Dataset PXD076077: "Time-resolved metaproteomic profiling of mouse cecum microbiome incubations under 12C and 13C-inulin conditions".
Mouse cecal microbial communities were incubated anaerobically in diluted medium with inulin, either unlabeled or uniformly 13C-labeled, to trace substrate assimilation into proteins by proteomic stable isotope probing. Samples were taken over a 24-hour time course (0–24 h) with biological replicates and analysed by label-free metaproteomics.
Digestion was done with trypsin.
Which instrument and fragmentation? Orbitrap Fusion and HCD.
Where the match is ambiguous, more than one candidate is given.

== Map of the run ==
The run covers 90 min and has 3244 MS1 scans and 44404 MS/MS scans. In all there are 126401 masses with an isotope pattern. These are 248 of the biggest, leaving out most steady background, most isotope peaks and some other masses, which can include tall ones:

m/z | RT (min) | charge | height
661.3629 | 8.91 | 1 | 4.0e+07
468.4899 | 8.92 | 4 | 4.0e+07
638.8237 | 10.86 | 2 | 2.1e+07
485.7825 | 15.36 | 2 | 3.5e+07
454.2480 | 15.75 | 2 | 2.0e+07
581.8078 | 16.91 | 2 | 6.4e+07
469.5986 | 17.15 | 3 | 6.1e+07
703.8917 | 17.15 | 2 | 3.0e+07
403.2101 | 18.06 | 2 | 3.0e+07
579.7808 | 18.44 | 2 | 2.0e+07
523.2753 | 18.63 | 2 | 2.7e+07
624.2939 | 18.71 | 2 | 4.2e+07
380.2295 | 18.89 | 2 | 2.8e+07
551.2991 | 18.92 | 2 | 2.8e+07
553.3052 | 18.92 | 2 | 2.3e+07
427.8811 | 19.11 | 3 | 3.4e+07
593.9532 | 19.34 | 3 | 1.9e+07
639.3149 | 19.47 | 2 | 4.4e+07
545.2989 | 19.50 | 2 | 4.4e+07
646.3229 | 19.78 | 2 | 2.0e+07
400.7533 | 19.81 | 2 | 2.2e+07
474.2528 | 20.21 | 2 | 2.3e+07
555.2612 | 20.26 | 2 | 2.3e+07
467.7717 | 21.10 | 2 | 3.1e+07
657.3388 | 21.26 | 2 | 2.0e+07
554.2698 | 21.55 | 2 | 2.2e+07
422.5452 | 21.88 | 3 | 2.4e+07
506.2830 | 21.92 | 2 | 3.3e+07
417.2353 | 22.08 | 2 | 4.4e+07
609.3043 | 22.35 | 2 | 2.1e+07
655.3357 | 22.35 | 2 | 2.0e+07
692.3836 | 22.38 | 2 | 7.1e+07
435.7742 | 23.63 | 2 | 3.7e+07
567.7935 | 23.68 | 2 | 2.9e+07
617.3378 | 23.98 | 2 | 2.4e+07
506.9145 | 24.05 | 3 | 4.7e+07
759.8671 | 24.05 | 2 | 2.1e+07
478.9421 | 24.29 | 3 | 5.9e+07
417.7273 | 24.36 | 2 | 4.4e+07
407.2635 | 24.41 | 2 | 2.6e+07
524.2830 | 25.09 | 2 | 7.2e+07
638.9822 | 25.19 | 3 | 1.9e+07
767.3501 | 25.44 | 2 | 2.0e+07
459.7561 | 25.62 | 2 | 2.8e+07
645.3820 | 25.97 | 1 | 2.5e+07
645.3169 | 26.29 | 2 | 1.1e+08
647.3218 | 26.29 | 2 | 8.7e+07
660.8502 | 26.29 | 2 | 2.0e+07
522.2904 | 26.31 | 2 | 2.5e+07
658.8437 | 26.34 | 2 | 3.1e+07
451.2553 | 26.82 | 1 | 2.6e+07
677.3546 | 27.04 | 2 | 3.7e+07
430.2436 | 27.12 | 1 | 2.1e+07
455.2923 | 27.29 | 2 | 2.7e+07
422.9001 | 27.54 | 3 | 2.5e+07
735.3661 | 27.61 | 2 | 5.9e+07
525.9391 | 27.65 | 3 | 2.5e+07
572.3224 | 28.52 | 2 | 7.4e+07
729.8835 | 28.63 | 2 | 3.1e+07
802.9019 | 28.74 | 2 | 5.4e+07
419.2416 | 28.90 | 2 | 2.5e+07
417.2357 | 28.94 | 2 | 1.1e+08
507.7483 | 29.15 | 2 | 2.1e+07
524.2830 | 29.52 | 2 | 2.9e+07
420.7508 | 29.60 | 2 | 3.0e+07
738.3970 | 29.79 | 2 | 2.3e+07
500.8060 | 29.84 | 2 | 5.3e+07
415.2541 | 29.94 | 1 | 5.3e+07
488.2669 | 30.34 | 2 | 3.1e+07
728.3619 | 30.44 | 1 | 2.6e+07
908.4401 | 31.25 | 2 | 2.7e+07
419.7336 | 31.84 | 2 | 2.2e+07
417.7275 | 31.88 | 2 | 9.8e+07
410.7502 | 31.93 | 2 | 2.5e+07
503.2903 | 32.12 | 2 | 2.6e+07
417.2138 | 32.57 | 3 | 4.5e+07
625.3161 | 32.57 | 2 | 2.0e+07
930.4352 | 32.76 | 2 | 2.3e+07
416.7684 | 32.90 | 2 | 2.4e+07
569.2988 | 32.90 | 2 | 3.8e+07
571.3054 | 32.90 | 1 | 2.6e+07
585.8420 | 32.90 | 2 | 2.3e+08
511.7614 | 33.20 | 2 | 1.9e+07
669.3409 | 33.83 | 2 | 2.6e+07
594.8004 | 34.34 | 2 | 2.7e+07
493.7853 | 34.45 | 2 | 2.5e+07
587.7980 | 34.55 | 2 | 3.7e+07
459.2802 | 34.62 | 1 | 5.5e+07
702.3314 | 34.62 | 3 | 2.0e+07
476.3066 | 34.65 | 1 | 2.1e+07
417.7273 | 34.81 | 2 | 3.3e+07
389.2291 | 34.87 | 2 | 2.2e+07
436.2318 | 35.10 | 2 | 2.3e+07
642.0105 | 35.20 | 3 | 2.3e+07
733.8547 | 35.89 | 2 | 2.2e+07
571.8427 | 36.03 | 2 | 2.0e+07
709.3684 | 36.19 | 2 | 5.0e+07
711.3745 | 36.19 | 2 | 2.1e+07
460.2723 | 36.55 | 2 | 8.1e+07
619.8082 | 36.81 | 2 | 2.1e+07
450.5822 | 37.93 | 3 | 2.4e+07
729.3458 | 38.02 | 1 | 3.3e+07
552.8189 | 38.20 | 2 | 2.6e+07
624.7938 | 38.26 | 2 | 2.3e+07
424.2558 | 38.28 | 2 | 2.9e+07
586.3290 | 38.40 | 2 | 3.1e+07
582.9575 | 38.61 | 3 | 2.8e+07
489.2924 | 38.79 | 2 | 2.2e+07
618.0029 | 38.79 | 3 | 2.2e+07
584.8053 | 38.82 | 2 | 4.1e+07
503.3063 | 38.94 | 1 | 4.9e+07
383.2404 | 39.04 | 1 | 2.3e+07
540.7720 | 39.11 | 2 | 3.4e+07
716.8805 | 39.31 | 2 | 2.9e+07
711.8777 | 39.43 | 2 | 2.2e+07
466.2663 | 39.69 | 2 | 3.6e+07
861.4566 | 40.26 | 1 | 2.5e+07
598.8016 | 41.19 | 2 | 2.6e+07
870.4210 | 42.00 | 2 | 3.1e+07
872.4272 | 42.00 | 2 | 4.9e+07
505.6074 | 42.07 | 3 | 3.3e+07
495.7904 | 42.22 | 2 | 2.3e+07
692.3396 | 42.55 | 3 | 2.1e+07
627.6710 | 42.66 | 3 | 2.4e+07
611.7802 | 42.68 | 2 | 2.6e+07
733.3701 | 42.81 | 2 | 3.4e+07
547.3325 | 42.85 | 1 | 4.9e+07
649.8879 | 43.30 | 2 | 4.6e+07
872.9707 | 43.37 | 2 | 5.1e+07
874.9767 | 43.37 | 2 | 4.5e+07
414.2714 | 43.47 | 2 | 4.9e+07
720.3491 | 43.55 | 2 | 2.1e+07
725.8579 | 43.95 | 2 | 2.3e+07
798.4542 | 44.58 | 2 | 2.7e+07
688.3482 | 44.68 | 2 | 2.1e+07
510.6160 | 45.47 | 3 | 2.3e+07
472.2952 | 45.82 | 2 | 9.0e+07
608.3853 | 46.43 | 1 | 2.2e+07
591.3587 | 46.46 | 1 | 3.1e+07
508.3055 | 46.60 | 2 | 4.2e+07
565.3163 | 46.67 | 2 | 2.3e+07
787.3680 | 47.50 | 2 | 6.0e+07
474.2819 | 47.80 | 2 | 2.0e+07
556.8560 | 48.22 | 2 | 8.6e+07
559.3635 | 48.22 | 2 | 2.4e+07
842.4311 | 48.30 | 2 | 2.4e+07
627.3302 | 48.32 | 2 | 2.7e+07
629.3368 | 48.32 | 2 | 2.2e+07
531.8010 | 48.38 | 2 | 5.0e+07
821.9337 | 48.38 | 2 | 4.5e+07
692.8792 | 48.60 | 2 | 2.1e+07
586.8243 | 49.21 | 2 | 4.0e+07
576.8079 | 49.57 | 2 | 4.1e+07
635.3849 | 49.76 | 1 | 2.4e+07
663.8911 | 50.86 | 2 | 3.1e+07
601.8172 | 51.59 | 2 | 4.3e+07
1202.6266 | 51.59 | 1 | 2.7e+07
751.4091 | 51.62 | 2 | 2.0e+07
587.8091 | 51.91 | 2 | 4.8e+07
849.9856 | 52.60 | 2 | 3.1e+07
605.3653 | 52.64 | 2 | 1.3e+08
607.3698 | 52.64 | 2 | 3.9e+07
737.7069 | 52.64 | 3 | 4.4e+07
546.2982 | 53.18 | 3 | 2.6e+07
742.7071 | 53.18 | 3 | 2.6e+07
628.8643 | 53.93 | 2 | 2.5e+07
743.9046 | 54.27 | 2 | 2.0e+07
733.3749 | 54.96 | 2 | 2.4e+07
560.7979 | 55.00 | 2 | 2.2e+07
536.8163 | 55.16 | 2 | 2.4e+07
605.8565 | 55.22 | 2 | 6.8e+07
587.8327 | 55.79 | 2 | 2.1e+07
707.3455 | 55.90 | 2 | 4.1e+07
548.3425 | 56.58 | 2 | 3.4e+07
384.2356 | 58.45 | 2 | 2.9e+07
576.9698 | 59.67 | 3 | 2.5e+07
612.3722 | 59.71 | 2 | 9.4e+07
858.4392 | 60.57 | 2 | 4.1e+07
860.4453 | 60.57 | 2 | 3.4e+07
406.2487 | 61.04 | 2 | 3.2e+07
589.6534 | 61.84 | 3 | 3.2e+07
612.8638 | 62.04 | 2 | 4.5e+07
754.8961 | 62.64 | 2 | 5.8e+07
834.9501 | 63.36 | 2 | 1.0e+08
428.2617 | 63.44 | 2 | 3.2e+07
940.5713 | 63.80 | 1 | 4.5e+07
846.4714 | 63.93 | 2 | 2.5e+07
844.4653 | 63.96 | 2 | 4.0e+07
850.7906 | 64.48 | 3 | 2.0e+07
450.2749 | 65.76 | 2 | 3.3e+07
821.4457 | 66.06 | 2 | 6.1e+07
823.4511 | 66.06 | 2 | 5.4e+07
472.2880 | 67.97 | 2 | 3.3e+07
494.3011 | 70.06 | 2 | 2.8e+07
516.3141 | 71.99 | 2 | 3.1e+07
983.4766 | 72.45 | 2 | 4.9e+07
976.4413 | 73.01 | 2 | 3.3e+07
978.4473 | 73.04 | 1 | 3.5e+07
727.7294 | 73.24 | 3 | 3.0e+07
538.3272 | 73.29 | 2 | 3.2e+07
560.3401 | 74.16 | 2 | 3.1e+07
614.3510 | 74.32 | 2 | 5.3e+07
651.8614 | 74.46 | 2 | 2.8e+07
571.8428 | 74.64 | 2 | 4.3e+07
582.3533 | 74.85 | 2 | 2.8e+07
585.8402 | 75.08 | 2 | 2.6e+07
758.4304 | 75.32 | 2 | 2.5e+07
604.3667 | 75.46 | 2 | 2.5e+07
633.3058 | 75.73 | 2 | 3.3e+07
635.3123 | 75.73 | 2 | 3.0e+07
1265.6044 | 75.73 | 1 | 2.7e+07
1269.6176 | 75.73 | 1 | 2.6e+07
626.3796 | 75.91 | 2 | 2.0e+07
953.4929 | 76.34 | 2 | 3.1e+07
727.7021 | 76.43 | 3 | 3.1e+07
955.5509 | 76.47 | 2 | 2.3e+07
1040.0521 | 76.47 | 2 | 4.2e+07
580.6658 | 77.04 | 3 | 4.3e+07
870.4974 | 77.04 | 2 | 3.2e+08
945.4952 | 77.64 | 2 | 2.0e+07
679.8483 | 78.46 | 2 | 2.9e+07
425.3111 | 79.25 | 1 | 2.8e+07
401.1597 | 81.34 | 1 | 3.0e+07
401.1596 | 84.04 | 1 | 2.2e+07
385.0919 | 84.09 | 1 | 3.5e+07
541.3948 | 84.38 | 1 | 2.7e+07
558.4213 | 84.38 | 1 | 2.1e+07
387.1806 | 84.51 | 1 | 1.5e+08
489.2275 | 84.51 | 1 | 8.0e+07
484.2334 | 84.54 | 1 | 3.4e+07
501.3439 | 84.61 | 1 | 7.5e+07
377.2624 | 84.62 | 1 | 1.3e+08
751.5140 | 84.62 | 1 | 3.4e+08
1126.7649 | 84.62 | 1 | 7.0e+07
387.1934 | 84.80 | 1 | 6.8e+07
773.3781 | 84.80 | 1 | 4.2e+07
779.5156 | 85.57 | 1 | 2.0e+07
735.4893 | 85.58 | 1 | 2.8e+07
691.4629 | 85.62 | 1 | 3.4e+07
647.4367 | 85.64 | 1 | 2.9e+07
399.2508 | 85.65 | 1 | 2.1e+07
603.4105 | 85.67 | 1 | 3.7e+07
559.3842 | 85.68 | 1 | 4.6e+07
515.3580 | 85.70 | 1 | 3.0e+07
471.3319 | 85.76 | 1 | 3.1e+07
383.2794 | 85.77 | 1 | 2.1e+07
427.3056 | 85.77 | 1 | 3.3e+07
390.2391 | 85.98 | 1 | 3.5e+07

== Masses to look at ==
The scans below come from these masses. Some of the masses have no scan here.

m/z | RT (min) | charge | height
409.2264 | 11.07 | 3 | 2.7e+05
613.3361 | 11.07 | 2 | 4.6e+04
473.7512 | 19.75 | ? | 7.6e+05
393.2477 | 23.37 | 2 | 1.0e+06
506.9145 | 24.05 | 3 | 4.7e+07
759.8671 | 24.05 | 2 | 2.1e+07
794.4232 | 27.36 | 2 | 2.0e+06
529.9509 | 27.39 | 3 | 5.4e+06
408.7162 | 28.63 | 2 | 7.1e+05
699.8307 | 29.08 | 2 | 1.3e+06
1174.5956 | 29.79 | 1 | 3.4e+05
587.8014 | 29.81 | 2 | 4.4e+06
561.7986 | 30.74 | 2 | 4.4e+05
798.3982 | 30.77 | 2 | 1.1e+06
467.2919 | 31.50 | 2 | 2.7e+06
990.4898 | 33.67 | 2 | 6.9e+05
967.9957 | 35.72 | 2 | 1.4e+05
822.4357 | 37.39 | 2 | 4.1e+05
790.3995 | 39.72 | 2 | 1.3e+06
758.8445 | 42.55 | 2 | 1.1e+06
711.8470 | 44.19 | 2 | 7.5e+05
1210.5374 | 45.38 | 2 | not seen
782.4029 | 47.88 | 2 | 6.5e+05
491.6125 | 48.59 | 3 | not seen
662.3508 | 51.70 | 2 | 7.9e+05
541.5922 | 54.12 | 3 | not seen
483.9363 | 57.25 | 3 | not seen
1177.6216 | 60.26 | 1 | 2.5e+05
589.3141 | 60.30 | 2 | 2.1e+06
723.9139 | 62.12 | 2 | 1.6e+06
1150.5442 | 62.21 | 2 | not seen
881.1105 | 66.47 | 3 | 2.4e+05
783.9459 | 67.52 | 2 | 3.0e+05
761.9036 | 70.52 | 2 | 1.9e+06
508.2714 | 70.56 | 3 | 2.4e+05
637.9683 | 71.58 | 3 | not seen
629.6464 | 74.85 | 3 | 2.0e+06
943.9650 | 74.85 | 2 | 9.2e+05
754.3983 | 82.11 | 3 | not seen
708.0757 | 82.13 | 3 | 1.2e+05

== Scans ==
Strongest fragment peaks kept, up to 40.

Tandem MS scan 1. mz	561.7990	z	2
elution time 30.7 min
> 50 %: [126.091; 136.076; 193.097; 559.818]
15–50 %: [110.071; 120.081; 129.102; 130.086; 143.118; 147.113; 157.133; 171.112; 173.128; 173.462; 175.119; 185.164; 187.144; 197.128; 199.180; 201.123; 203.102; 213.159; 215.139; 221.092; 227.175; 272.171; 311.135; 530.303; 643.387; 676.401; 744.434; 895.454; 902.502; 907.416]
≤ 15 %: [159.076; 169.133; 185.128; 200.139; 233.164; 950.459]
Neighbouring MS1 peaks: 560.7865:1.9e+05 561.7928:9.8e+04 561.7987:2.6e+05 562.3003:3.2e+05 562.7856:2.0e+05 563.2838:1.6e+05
Match: GYGTTLGNALR 0.99
Interpreted peaks: y1 (175.12), y5 (530.30), y6 (643.39), y7 (744.43), y9 (902.50), b2 (221.09), a2 (193.10), immonium Y (136.08)

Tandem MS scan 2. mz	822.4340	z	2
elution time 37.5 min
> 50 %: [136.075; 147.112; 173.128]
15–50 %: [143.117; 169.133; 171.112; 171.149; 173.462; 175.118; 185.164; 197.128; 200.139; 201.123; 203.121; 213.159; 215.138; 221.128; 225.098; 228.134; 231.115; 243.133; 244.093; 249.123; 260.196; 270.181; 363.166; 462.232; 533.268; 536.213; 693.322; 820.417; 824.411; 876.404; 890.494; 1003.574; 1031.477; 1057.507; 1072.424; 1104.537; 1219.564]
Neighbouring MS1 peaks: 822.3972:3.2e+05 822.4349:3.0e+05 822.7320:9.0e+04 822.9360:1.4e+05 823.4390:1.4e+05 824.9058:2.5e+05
Match: MVLC(cam)HLGSGASVTAIK 0.55; else MVIC(cam)HLGSGASVTAIK 0.35
Interpreted peaks for the first candidate: y1 (147.11), y2 (260.20), y10 (890.49), y11 (1003.57), b2 (231.12), a2 (203.12)

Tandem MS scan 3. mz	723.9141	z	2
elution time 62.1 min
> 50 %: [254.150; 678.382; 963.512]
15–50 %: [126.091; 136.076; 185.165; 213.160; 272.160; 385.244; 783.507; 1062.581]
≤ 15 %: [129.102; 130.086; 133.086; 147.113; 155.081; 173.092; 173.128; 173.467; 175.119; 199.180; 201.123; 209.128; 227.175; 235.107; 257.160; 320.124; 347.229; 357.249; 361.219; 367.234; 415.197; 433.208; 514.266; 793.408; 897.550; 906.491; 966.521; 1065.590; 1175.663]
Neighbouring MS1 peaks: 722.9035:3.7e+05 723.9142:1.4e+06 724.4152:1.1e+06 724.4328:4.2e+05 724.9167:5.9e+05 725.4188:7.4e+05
Match: ATVLVGLDPSFTVK 0.99
Interpreted peaks: y1 (147.11), y3 (347.23), y6 (678.38), y7 (793.41), y8 (906.49), y9 (963.51), y10 (1062.58), y11 (1175.66), b2 (173.09), b3 (272.16), b4 (385.24), y1-H2O (129.10), y1-NH3 (130.09), b2-H2O (155.08), b3-H2O (254.15), b4-H2O (367.23), a4 (357.25), int(TV-CO) (173.13), int(VL-CO) (185.17), int(TV) (201.12), int(VL) (213.16), int(SF) (235.11), int(PSFT) (433.21)

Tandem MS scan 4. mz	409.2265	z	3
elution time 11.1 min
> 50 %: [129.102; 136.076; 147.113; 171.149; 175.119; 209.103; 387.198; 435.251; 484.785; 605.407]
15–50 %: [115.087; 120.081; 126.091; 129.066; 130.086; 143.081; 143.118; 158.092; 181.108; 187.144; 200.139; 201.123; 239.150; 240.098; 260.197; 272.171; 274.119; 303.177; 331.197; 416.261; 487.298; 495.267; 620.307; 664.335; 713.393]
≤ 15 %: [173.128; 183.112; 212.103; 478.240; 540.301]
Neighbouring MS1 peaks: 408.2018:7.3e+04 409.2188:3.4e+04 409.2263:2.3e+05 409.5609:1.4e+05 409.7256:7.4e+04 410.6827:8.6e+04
Match: EQVRPEALQR 0.99
Interpreted peaks: y1 (175.12), y2 (303.18), y3 (416.26), y4 (487.30), y6 (713.39), y7^2 (435.25), y8^2 (484.79), y1-NH3 (158.09), y9-NH3^2 (540.30), b2-H2O (240.10), b4-H2O (495.27)

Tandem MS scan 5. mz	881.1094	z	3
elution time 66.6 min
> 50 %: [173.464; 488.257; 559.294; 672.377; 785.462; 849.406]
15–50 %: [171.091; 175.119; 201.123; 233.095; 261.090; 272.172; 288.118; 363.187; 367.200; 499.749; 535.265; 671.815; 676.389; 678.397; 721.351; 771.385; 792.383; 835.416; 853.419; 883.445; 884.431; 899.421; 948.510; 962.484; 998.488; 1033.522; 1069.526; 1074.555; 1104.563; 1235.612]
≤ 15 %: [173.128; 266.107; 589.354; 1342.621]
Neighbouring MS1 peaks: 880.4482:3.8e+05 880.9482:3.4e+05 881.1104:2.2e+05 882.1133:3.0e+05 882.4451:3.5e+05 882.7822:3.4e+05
Match: VTDKIDYLTADVEDNYIIAGANAR isolated at M+1 0.90
Interpreted peaks: y1 (175.12), y5 (488.26), y6 (559.29), y7 (672.38), y8 (785.46), b2 (201.12), b7 (835.42), b8 (948.51), b11 (1235.61), a2 (173.13), int(TAD) (288.12)

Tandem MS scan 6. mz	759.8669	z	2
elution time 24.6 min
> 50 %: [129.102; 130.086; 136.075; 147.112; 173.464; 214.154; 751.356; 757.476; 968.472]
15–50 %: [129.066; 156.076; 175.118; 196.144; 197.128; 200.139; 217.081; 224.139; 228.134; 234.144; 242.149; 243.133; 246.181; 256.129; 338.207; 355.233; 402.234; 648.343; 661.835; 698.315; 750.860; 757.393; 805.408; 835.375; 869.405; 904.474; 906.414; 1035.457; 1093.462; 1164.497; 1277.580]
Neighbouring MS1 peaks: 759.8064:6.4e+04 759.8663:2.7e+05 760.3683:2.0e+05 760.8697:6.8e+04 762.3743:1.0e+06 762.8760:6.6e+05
Match: QLLEEAHC(cam)EYVK 0.99
Interpreted peaks: y1 (147.11), y2 (246.18), y5 (698.32), y6 (835.38), y7 (906.41), y8 (1035.46), y9 (1164.50), y10 (1277.58), b2 (242.15), b3 (355.23), y1-H2O (129.10), y1-NH3 (130.09), b2-H2O (224.14), b3-NH3 (338.21), b9-NH3 (1093.46), a2 (214.15), parent-H2O^2 (750.86), parent-NH3^2 (751.36), int(LE) (243.13), immonium Y (136.08)

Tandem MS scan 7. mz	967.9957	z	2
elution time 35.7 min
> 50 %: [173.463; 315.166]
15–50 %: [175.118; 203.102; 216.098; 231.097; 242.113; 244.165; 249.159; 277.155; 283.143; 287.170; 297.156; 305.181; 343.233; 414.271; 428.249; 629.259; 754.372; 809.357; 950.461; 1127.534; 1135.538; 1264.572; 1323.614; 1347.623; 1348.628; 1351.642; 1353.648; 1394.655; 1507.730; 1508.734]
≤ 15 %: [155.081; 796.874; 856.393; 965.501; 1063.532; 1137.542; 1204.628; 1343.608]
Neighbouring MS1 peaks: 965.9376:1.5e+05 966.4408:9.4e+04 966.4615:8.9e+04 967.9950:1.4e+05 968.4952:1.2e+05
Match: NTVIIATSNAGYSNDAPVK 0.98
Interpreted peaks: y3 (343.23), y4 (414.27), y9 (950.46), y11 (1135.54), y13 (1323.61), y14 (1394.66), y15 (1507.73), y15^2 (754.37), b2 (216.10), b3 (315.17), b4 (428.25), b3-H2O (297.16), a3 (287.17), y15 iso1 (1508.73)

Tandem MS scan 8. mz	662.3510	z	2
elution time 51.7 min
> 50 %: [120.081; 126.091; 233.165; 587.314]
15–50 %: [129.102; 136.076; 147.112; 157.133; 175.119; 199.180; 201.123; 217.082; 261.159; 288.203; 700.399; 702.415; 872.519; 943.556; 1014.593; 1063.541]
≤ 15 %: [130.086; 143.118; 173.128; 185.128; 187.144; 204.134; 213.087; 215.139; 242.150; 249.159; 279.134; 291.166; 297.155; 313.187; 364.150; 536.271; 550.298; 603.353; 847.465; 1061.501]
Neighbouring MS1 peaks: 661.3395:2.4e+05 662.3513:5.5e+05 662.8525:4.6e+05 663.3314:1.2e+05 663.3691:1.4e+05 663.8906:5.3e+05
Match: FLSEFLPAQSGK 0.99
Interpreted peaks: y1 (147.11), y2 (204.13), y3 (291.17), y6 (587.31), y7 (700.40), y8 (847.47), y10 (1063.54), b2 (261.16), y1-H2O (129.10), y1-NH3 (130.09), a2 (233.17), int(LS-CO) (173.13), int(LS) (201.12), int(SE) (217.08), int(PAQ) (297.16), int(SEF) (364.15), immonium F (120.08)

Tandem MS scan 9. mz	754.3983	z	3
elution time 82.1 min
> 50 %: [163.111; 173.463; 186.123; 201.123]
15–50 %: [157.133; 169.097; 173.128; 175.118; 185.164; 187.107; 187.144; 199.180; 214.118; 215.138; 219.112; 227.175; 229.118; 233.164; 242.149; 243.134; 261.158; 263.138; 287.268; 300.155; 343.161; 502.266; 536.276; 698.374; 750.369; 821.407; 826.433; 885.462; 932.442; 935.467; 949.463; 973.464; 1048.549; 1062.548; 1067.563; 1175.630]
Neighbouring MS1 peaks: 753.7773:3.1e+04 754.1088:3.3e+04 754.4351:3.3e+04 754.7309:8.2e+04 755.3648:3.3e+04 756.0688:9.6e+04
Match: NVEELLQM(ox)ILLQADVM(ox)ELK 0.99
Interpreted peaks: y4 (536.28), y6 (750.37), y7 (821.41), y8 (949.46), y9 (1062.55), y10 (1175.63), b2 (214.12), b3 (343.16), b6 (698.37), b7 (826.43), b8 (973.46), y8-CH4SO (885.46), y8-NH3 (932.44), a2 (186.12), int(LLQM(ox)) (502.27)

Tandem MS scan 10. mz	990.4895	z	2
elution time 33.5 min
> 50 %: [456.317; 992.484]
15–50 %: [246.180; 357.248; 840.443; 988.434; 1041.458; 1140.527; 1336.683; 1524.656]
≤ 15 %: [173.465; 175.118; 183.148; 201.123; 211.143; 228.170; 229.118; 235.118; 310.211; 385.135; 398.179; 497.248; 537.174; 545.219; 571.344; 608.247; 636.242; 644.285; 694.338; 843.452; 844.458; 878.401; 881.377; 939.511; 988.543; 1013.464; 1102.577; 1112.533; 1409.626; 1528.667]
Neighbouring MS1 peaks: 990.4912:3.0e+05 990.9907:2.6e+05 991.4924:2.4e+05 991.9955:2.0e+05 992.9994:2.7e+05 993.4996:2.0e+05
Match: IDGSAEAPHYVPGDDPIVK 0.90
Interpreted peaks: y2 (246.18), y4 (456.32), y5 (571.34), y8 (840.44), y9 (939.51), y10 (1102.58), y12 (1336.68), b2 (229.12), b7 (644.29), b9 (878.40), b10 (1041.46), b11 (1140.53), b14 (1409.63), b15 (1524.66), y2-H2O (228.17), a2 (201.12), a10 (1013.46), a11 (1112.53), int(PI-CO) (183.15), int(PI) (211.14), int(PH) (235.12), int(PIV) (310.21), int(PGDD) (385.14), int(PHY) (398.18), int(PHYV) (497.25)

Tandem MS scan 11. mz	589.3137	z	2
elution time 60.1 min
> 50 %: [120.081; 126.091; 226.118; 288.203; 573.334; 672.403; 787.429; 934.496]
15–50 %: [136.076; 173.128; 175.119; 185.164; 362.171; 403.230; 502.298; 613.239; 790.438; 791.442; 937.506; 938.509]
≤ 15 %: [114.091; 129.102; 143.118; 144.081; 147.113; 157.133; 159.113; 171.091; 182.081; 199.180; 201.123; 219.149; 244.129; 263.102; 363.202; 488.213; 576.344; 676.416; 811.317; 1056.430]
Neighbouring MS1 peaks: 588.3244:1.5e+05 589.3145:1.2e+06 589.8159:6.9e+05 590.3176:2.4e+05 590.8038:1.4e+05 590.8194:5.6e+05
Match: GSVFDVAVDLR 0.99
Interpreted peaks: y1 (175.12), y2 (288.20), y3 (403.23), y4 (502.30), y5 (573.33), y6 (672.40), y7 (787.43), y8 (934.50), b3 (244.13), b3-H2O (226.12), b5-H2O (488.21), int(FD) (263.10), int(VFD) (362.17), immonium F (120.08)

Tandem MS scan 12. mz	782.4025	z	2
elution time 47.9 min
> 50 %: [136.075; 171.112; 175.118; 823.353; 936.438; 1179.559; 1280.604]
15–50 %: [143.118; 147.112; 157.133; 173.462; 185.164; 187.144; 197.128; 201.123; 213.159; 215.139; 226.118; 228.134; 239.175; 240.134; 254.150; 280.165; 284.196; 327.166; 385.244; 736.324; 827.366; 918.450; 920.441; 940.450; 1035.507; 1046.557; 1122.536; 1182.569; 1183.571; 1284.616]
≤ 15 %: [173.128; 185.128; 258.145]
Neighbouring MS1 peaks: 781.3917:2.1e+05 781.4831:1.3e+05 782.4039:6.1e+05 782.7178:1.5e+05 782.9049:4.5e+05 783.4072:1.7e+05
Match: VALTGSVLSNNAMMR 0.99
Interpreted peaks: y1 (175.12), y6 (736.32), y7 (823.35), y8 (936.44), y9 (1035.51), y10 (1122.54), y11 (1179.56), y12 (1280.60), b2 (171.11), b3 (284.20), b4 (385.24), a2 (143.12), int(AL-CO) (157.13), int(LS-CO) (173.13), int(AL) (185.13), int(VL-CO) (185.16), int(LT-CO) (187.14), int(LT-H2O) (197.13), int(LS) (201.12), int(VL) (213.16), int(LT) (215.14)

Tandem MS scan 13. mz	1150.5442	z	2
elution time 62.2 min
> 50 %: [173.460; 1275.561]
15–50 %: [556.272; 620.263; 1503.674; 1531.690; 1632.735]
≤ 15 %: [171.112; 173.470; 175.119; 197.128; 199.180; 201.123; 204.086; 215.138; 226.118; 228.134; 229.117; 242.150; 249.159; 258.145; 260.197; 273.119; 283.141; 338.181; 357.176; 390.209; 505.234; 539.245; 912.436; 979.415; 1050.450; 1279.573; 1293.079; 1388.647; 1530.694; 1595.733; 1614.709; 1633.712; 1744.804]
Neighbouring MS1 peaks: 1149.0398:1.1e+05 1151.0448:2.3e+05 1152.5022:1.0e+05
Match: AVANAEIQDIPQAMLDDDTNR 0.99
Interpreted peaks: y1 (175.12), y3 (390.21), y4 (505.23), y5 (620.26), y8 (979.42), y9 (1050.45), y11 (1275.56), y12 (1388.65), y13 (1503.67), y15 (1744.80), b2 (171.11), b3 (242.15), b6 (556.27), b9 (912.44), y14-NH3 (1614.71), b4-H2O (338.18), b6-NH3 (539.25), int(DI-CO) (201.12), int(PQ) (226.12), int(DI) (229.12), int(IQD) (357.18)

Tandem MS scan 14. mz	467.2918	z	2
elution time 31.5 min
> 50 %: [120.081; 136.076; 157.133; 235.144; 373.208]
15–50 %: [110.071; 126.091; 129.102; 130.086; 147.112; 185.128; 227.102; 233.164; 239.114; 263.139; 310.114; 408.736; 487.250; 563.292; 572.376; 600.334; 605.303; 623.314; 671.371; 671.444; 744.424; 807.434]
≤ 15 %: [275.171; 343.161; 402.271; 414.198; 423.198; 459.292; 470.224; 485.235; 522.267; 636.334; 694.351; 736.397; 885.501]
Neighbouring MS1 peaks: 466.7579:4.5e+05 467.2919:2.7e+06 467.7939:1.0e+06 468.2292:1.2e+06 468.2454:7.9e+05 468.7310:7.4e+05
Match: YVVILAAGK 0.99
Interpreted peaks: y1 (147.11), y3 (275.17), y5 (459.29), y6 (572.38), y7 (671.44), b2 (263.14), y1-H2O (129.10), y1-NH3 (130.09), a2 (235.14), immonium Y (136.08)

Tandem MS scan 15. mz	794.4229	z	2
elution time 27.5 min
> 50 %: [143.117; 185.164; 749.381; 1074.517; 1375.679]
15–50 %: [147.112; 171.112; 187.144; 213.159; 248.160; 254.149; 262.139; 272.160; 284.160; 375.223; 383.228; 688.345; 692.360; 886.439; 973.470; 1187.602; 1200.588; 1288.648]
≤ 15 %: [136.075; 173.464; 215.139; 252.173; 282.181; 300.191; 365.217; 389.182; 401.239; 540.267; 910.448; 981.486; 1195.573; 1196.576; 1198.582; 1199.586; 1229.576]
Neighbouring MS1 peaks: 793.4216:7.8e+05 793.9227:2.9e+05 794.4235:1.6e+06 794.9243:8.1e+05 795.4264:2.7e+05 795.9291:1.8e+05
Match: VISTITSHGPGYLDK 0.99
Interpreted peaks: y1 (147.11), y2 (262.14), y3 (375.22), y6 (692.36), y7 (749.38), y8 (886.44), y9 (973.47), y10 (1074.52), y11 (1187.60), y12 (1288.65), y13 (1375.68), y13^2 (688.35), b2 (213.16), b3 (300.19), b4 (401.24), b3-H2O (282.18), b4-H2O (383.23), a2 (185.16), int(TI-CO) (187.14), int(TI) (215.14), immonium Y (136.08)

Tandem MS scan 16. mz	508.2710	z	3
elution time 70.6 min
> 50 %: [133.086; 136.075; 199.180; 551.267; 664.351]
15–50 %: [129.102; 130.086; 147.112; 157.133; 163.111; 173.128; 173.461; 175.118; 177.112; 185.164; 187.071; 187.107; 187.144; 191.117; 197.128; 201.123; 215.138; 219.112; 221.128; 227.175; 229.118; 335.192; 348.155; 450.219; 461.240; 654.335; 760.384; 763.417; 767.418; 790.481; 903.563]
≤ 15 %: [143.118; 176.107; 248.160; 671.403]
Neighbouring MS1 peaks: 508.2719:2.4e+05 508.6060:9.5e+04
Match: FAELLGEVLTDSTK 0.99
Interpreted peaks: y1 (147.11), y2 (248.16), y3 (335.19), y4 (450.22), y5 (551.27), y6 (664.35), y7 (763.42), b2 (219.11), b3 (348.16), b4 (461.24), b7 (760.38), y1-H2O (129.10), y1-NH3 (130.09), a2 (191.12)

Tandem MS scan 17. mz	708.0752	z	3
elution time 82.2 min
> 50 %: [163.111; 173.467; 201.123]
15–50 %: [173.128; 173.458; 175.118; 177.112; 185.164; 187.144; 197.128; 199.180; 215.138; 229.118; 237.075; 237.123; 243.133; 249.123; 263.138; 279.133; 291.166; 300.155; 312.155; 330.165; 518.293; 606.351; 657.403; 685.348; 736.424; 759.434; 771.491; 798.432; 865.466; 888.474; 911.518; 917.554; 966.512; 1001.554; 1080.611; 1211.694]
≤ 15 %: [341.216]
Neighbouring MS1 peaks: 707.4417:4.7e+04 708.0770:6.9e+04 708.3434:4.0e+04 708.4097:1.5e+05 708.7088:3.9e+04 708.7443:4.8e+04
Match: ISNIQEILPLLEQIVQSGK 0.99
Interpreted peaks: y3 (291.17), y5 (518.29), y7 (759.43), y8 (888.47), y9 (1001.55), y11 (1211.69), y11^2 (606.35), b2 (201.12), b6 (685.35), b7 (798.43), b8 (911.52), a2 (173.13), int(QIV) (341.22)

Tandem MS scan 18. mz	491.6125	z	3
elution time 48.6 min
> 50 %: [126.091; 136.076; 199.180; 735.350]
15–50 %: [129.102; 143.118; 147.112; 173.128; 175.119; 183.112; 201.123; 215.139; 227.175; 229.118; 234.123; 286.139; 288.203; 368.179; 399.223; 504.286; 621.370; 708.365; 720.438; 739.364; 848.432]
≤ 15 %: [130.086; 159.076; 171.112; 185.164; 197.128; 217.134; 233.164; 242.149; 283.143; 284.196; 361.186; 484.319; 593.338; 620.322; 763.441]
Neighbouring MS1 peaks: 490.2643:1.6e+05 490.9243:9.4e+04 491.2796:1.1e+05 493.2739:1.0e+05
Match: LLDGILLPHDNPR 0.90
Interpreted peaks: y1 (175.12), y6 (735.35), y6^2 (368.18), y7 (848.43), b2 (227.18), b4 (399.22), a2 (199.18), int(GIL) (284.20), int(LDG) (286.14)

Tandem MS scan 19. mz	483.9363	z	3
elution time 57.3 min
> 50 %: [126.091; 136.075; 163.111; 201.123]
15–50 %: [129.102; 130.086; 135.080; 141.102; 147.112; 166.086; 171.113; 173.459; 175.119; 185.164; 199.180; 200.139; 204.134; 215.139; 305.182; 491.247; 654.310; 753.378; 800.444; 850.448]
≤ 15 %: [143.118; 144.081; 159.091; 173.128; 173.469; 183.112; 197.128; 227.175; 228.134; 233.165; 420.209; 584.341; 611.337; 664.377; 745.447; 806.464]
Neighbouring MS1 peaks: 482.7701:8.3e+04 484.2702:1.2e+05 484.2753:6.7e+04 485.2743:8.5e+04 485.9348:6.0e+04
Match: TANIALLVYADGTK 0.99
Interpreted peaks: y1 (147.11), y3 (305.18), y4 (420.21), y5 (491.25), y6 (654.31), y7 (753.38), b6 (584.34), y1-H2O (129.10), y1-NH3 (130.09), immonium Y (136.08)

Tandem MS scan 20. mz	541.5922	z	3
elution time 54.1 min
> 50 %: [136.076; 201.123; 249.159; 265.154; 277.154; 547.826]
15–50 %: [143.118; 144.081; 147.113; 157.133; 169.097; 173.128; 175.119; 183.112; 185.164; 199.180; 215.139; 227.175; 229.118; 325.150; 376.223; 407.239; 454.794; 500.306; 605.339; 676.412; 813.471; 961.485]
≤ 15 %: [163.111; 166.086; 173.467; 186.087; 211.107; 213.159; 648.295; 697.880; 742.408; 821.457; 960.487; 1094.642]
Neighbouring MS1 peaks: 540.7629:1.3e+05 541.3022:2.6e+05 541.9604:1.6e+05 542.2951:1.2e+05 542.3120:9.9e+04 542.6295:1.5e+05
Match: LDVAYC(cam)LDHDFVR 0.90
Interpreted peaks: y1 (175.12), y10^2 (648.30), b2 (229.12), b2-H2O (211.11), a2 (201.12), immonium Y (136.08)

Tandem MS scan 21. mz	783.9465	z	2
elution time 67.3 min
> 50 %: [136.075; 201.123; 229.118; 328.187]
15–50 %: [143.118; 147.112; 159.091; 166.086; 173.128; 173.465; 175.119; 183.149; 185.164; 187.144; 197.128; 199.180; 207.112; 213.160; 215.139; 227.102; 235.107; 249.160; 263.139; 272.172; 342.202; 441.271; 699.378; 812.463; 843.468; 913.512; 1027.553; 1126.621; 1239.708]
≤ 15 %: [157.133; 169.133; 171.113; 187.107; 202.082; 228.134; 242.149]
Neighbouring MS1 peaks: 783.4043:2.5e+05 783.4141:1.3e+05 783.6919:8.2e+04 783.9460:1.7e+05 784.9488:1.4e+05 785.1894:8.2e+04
Match: DIVIVNTLQEAVPR 0.99
Interpreted peaks: y1 (175.12), y2 (272.17), y6 (699.38), y7 (812.46), y8 (913.51), y9 (1027.55), y10 (1126.62), y11 (1239.71), b2 (229.12), b3 (328.19), b4 (441.27), a2 (201.12), int(AV-CO) (143.12), int(VP-CO) (169.13), int(AV) (171.11), int(IV-CO) (185.16), int(TL-CO) (187.14), int(VP) (197.13), int(IV) (213.16), int(TL) (215.14), int(LQ) (242.15)

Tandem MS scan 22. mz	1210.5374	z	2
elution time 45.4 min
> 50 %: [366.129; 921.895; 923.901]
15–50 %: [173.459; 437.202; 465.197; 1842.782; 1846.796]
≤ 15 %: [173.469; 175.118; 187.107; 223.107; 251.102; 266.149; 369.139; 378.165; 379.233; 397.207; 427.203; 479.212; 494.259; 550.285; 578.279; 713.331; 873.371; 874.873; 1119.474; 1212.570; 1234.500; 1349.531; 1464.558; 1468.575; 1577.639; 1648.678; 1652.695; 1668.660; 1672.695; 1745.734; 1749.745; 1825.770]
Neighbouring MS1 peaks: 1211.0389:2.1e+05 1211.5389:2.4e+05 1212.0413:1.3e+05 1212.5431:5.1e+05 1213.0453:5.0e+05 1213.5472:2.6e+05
Match: SYDVLPPAIDDDNEYSQAHDR 0.99
Interpreted peaks: y1 (175.12), y3 (427.20), y6 (713.33), y9 (1119.47), y10 (1234.50), y11 (1349.53), y12 (1464.56), y13 (1577.64), y14 (1648.68), y15 (1745.73), y15^2 (873.37), y16 (1842.78), y16^2 (921.90), b2 (251.10), b3 (366.13), b4 (465.20), b5 (578.28), y16-NH3 (1825.77), a2 (223.11), a4 (437.20), a5 (550.29), int(PPA) (266.15), int(YDV) (378.17), int(LPPA) (379.23), int(PAID) (397.21), int(PPAID) (494.26)

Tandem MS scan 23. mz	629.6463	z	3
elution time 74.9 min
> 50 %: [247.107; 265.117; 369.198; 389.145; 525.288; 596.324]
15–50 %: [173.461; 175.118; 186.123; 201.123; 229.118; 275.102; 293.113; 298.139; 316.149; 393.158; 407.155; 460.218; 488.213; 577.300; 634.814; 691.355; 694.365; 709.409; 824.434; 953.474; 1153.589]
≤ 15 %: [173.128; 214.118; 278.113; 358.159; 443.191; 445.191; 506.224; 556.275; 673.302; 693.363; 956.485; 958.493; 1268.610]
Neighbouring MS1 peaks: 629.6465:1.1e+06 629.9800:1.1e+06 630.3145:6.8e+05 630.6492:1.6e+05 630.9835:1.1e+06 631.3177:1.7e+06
Match: EYNVIDSLEDIAGVGHR 0.99
Interpreted peaks: y1 (175.12), y3 (369.20), y5 (525.29), y6 (596.32), y7 (709.41), y8 (824.43), y9 (953.47), y11 (1153.59), y11^2 (577.30), y12 (1268.61), y12^2 (634.81), y13^2 (691.36), b2 (293.11), b3 (407.16), b4 (506.22), b2-H2O (275.10), b3-H2O (389.15), b4-H2O (488.21), a2 (265.12), int(SL-CO) (173.13), int(NV-CO) (186.12), int(SL) (201.12), int(NV) (214.12), int(ID) (229.12), int(YN) (278.11), int(IDS-H2O) (298.14), int(IDS) (316.15), int(LED) (358.16), int(DSLE) (445.19)

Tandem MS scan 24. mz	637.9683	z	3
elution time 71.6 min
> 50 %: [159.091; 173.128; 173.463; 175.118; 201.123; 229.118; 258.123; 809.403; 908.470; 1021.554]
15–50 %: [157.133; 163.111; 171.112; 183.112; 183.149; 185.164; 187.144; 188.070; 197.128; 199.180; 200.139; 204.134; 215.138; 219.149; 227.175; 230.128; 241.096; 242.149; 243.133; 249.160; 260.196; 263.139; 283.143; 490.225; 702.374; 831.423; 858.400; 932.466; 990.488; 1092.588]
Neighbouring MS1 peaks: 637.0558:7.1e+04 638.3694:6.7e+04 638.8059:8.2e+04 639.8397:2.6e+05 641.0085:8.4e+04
Match: no peptide assigned

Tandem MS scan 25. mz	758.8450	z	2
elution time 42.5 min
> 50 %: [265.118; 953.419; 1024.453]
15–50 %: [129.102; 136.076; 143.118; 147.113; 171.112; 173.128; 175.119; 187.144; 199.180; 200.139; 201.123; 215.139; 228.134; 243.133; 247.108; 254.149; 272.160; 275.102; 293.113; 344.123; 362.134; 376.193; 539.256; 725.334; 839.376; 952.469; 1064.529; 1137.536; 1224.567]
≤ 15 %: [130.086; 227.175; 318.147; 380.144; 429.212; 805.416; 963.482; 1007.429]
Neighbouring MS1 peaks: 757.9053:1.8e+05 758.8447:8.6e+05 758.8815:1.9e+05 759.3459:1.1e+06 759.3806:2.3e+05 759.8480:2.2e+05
Match: unidentified

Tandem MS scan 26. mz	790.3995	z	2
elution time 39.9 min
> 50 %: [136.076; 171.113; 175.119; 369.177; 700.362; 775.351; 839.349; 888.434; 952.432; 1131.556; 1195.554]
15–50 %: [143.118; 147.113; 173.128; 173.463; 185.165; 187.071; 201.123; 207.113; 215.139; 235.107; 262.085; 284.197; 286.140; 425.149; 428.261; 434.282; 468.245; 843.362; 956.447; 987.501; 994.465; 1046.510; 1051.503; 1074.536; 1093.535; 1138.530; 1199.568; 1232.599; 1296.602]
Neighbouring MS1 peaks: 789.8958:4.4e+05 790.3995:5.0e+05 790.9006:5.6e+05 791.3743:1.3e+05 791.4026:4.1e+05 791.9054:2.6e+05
Compared with scan 12, the neutral mass is about 15.99 Da heavier. Recurring here: that scan's b2, b3 and y1. Moved by the same mass: scan 12's y7 to 839.35, y8 to 952.43, y9 to 1051.50, y10 to 1138.53, y11 to 1195.55.
Match: VALTGSVLSNNAM(ox)MR 0.50; else VALTGSVLSNNAMM(ox)R 0.45
Interpreted peaks for the first candidate: y1 (175.12), y7 (839.35), y8 (952.43), y9 (1051.50), y10 (1138.53), y11 (1195.55), y12 (1296.60), b2 (171.11), b3 (284.20), y7-CH4SO (775.35), y8-CH4SO (888.43), y9-CH4SO (987.50), y10-CH4SO (1074.54), y11-CH4SO (1131.56), y12-CH4SO (1232.60), a2 (143.12)

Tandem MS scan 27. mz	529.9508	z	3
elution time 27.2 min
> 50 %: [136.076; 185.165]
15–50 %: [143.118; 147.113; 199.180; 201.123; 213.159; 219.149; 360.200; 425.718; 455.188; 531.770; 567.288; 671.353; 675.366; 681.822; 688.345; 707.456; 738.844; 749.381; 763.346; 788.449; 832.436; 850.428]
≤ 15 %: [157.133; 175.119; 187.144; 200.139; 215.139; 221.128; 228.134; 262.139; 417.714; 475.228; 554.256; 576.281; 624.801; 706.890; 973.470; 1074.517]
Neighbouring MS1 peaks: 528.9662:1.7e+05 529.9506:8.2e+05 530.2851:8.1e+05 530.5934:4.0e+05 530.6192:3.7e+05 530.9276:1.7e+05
Same neutral mass as scan 15, in a different charge state and at about the same time. Recurring here: scan 15's b2, y1, y2, y7, y9, y10 and y13^2.
Match: VISTITSHGPGYLDK 0.90
Interpreted peaks: y1 (147.11), y2 (262.14), y7 (749.38), y9 (973.47), y10 (1074.52), y13^2 (688.35), b2 (213.16), a2 (185.17), immonium Y (136.08)

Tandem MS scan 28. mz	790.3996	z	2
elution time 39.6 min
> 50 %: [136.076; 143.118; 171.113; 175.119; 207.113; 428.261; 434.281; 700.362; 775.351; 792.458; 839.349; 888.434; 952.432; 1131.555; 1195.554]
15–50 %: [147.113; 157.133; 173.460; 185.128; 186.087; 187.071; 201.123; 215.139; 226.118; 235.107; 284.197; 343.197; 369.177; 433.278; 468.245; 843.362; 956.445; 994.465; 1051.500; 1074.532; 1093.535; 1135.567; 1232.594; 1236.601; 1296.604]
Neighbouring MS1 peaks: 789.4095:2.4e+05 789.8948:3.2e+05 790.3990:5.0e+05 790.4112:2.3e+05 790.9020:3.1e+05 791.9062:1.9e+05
Against scan 12, the neutral mass is about 15.99 Da heavier. The peaks in common include that scan's b2, b3 and y1. Shifted by that mass: that scan's y7 to 839.35, y8 to 952.43, y9 to 1051.50, y11 to 1195.55, y12 to 1296.60.
Match: VALTGSVLSNNAM(ox)MR 0.50; else VALTGSVLSNNAMM(ox)R 0.45
Interpreted peaks for the first candidate: y1 (175.12), y7 (839.35), y8 (952.43), y9 (1051.50), y11 (1195.55), y12 (1296.60), b2 (171.11), b3 (284.20), y7-CH4SO (775.35), y8-CH4SO (888.43), y10-CH4SO (1074.53), y11-CH4SO (1131.56), a2 (143.12), int(ALTG) (343.20)

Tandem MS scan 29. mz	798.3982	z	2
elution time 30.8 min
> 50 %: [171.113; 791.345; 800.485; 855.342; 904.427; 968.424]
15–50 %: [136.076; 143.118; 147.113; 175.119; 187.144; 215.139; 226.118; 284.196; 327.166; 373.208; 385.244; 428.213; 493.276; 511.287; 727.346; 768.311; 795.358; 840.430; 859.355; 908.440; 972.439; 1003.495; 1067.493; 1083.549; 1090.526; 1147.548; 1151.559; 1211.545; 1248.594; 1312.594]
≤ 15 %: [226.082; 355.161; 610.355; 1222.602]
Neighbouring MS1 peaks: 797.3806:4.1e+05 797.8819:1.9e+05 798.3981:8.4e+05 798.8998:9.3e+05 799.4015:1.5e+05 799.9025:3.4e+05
Relative to scan 12, this peptide measures about 31.99 Da heavier. Recurring here: scan 12's b2, b3, b4 and y1. Moved by the same mass: that scan's y6 to 768.31, y7 to 855.34, y8 to 968.42, y9 to 1067.49, y11 to 1211.55.
Match: VALTGSVLSNNAM(ox)M(ox)R 0.99
Interpreted peaks: y1 (175.12), y6 (768.31), y7 (855.34), y8 (968.42), y9 (1067.49), y11 (1211.55), y12 (1312.59), b2 (171.11), b3 (284.20), b4 (385.24), y7-CH4SO (791.35), y8-CH4SO (904.43), y9-CH4SO (1003.50), y10-CH4SO (1090.53), y11-CH4SO (1147.55), y12-CH4SO (1248.59), b6-H2O (511.29), b7-H2O (610.36), a2 (143.12)

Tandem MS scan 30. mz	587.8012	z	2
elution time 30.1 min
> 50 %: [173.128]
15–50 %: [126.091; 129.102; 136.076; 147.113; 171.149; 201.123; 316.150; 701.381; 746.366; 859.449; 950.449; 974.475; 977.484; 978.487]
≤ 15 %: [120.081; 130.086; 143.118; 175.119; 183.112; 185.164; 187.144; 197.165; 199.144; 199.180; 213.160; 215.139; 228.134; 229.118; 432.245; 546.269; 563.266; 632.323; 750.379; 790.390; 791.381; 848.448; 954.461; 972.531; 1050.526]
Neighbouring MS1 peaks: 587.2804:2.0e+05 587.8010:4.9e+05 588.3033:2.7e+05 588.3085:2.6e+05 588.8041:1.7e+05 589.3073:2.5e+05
Match: SIDINAEDVAK 0.99
Interpreted peaks: y1 (147.11), y4 (432.25), y6 (632.32), y7 (746.37), y8 (859.45), y9 (974.48), b2 (201.12), b3 (316.15), y1-H2O (129.10), y1-NH3 (130.09), b2-H2O (183.11), a2 (173.13), int(IN) (228.13), int(ID) (229.12)

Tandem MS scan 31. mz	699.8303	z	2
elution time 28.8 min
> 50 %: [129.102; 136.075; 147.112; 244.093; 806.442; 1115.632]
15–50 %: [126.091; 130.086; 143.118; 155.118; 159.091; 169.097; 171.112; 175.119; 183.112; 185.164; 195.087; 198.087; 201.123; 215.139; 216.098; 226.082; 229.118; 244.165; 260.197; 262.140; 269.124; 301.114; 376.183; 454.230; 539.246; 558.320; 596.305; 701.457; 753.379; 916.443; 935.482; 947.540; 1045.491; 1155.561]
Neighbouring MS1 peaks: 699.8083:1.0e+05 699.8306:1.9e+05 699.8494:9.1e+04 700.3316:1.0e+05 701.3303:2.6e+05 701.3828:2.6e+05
Match: NEGYEPIAAYSGK 0.99
Interpreted peaks: y1 (147.11), y4 (454.23), y6 (596.31), y8 (806.44), y9 (935.48), y11 (1155.56), b2 (244.09), b3 (301.11), y1-H2O (129.10), y1-NH3 (130.09), b2-H2O (226.08), a2 (216.10), immonium Y (136.08)

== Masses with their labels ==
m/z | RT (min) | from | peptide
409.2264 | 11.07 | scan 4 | EQVRPEALQR
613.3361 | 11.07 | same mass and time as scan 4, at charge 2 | EQVRPEALQR
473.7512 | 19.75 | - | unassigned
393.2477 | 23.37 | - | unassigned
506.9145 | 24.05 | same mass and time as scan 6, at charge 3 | QLLEEAHC(cam)EYVK
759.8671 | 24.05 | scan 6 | QLLEEAHC(cam)EYVK
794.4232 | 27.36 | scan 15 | VISTITSHGPGYLDK
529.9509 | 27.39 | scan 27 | VISTITSHGPGYLDK
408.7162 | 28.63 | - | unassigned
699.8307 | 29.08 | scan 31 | NEGYEPIAAYSGK
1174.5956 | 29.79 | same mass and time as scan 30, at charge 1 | SIDINAEDVAK
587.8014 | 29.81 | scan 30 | SIDINAEDVAK
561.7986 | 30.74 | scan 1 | GYGTTLGNALR
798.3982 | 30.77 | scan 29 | VALTGSVLSNNAM(ox)M(ox)R
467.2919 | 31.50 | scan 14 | YVVILAAGK
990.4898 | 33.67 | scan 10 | IDGSAEAPHYVPGDDPIVK
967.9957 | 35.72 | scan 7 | NTVIIATSNAGYSNDAPVK
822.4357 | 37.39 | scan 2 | MVLC(cam)HLGSGASVTAIK (I or L uncertain)
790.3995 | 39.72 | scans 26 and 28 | VALTGSVLSNNAM(ox)MR (site uncertain)
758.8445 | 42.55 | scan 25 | unassigned
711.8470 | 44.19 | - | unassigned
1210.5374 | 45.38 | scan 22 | SYDVLPPAIDDDNEYSQAHDR
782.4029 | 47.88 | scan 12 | VALTGSVLSNNAMMR
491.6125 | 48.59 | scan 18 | LLDGILLPHDNPR
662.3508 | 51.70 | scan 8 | FLSEFLPAQSGK
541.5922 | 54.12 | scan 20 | LDVAYC(cam)LDHDFVR
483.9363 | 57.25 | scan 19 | TANIALLVYADGTK
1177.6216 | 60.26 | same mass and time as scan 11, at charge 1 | GSVFDVAVDLR
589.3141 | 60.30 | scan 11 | GSVFDVAVDLR
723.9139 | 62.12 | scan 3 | ATVLVGLDPSFTVK
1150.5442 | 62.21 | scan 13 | AVANAEIQDIPQAMLDDDTNR
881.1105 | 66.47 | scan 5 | VTDKIDYLTADVEDNYIIAGANAR isolated at M+1
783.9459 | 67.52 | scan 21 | DIVIVNTLQEAVPR
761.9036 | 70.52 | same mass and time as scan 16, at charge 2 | FAELLGEVLTDSTK
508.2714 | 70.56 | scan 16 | FAELLGEVLTDSTK
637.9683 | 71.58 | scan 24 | unassigned
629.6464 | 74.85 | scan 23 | EYNVIDSLEDIAGVGHR
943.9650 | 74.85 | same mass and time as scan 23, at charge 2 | EYNVIDSLEDIAGVGHR
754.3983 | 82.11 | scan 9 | NVEELLQM(ox)ILLQADVM(ox)ELK
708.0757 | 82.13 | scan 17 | ISNIQEILPLLEQIVQSGK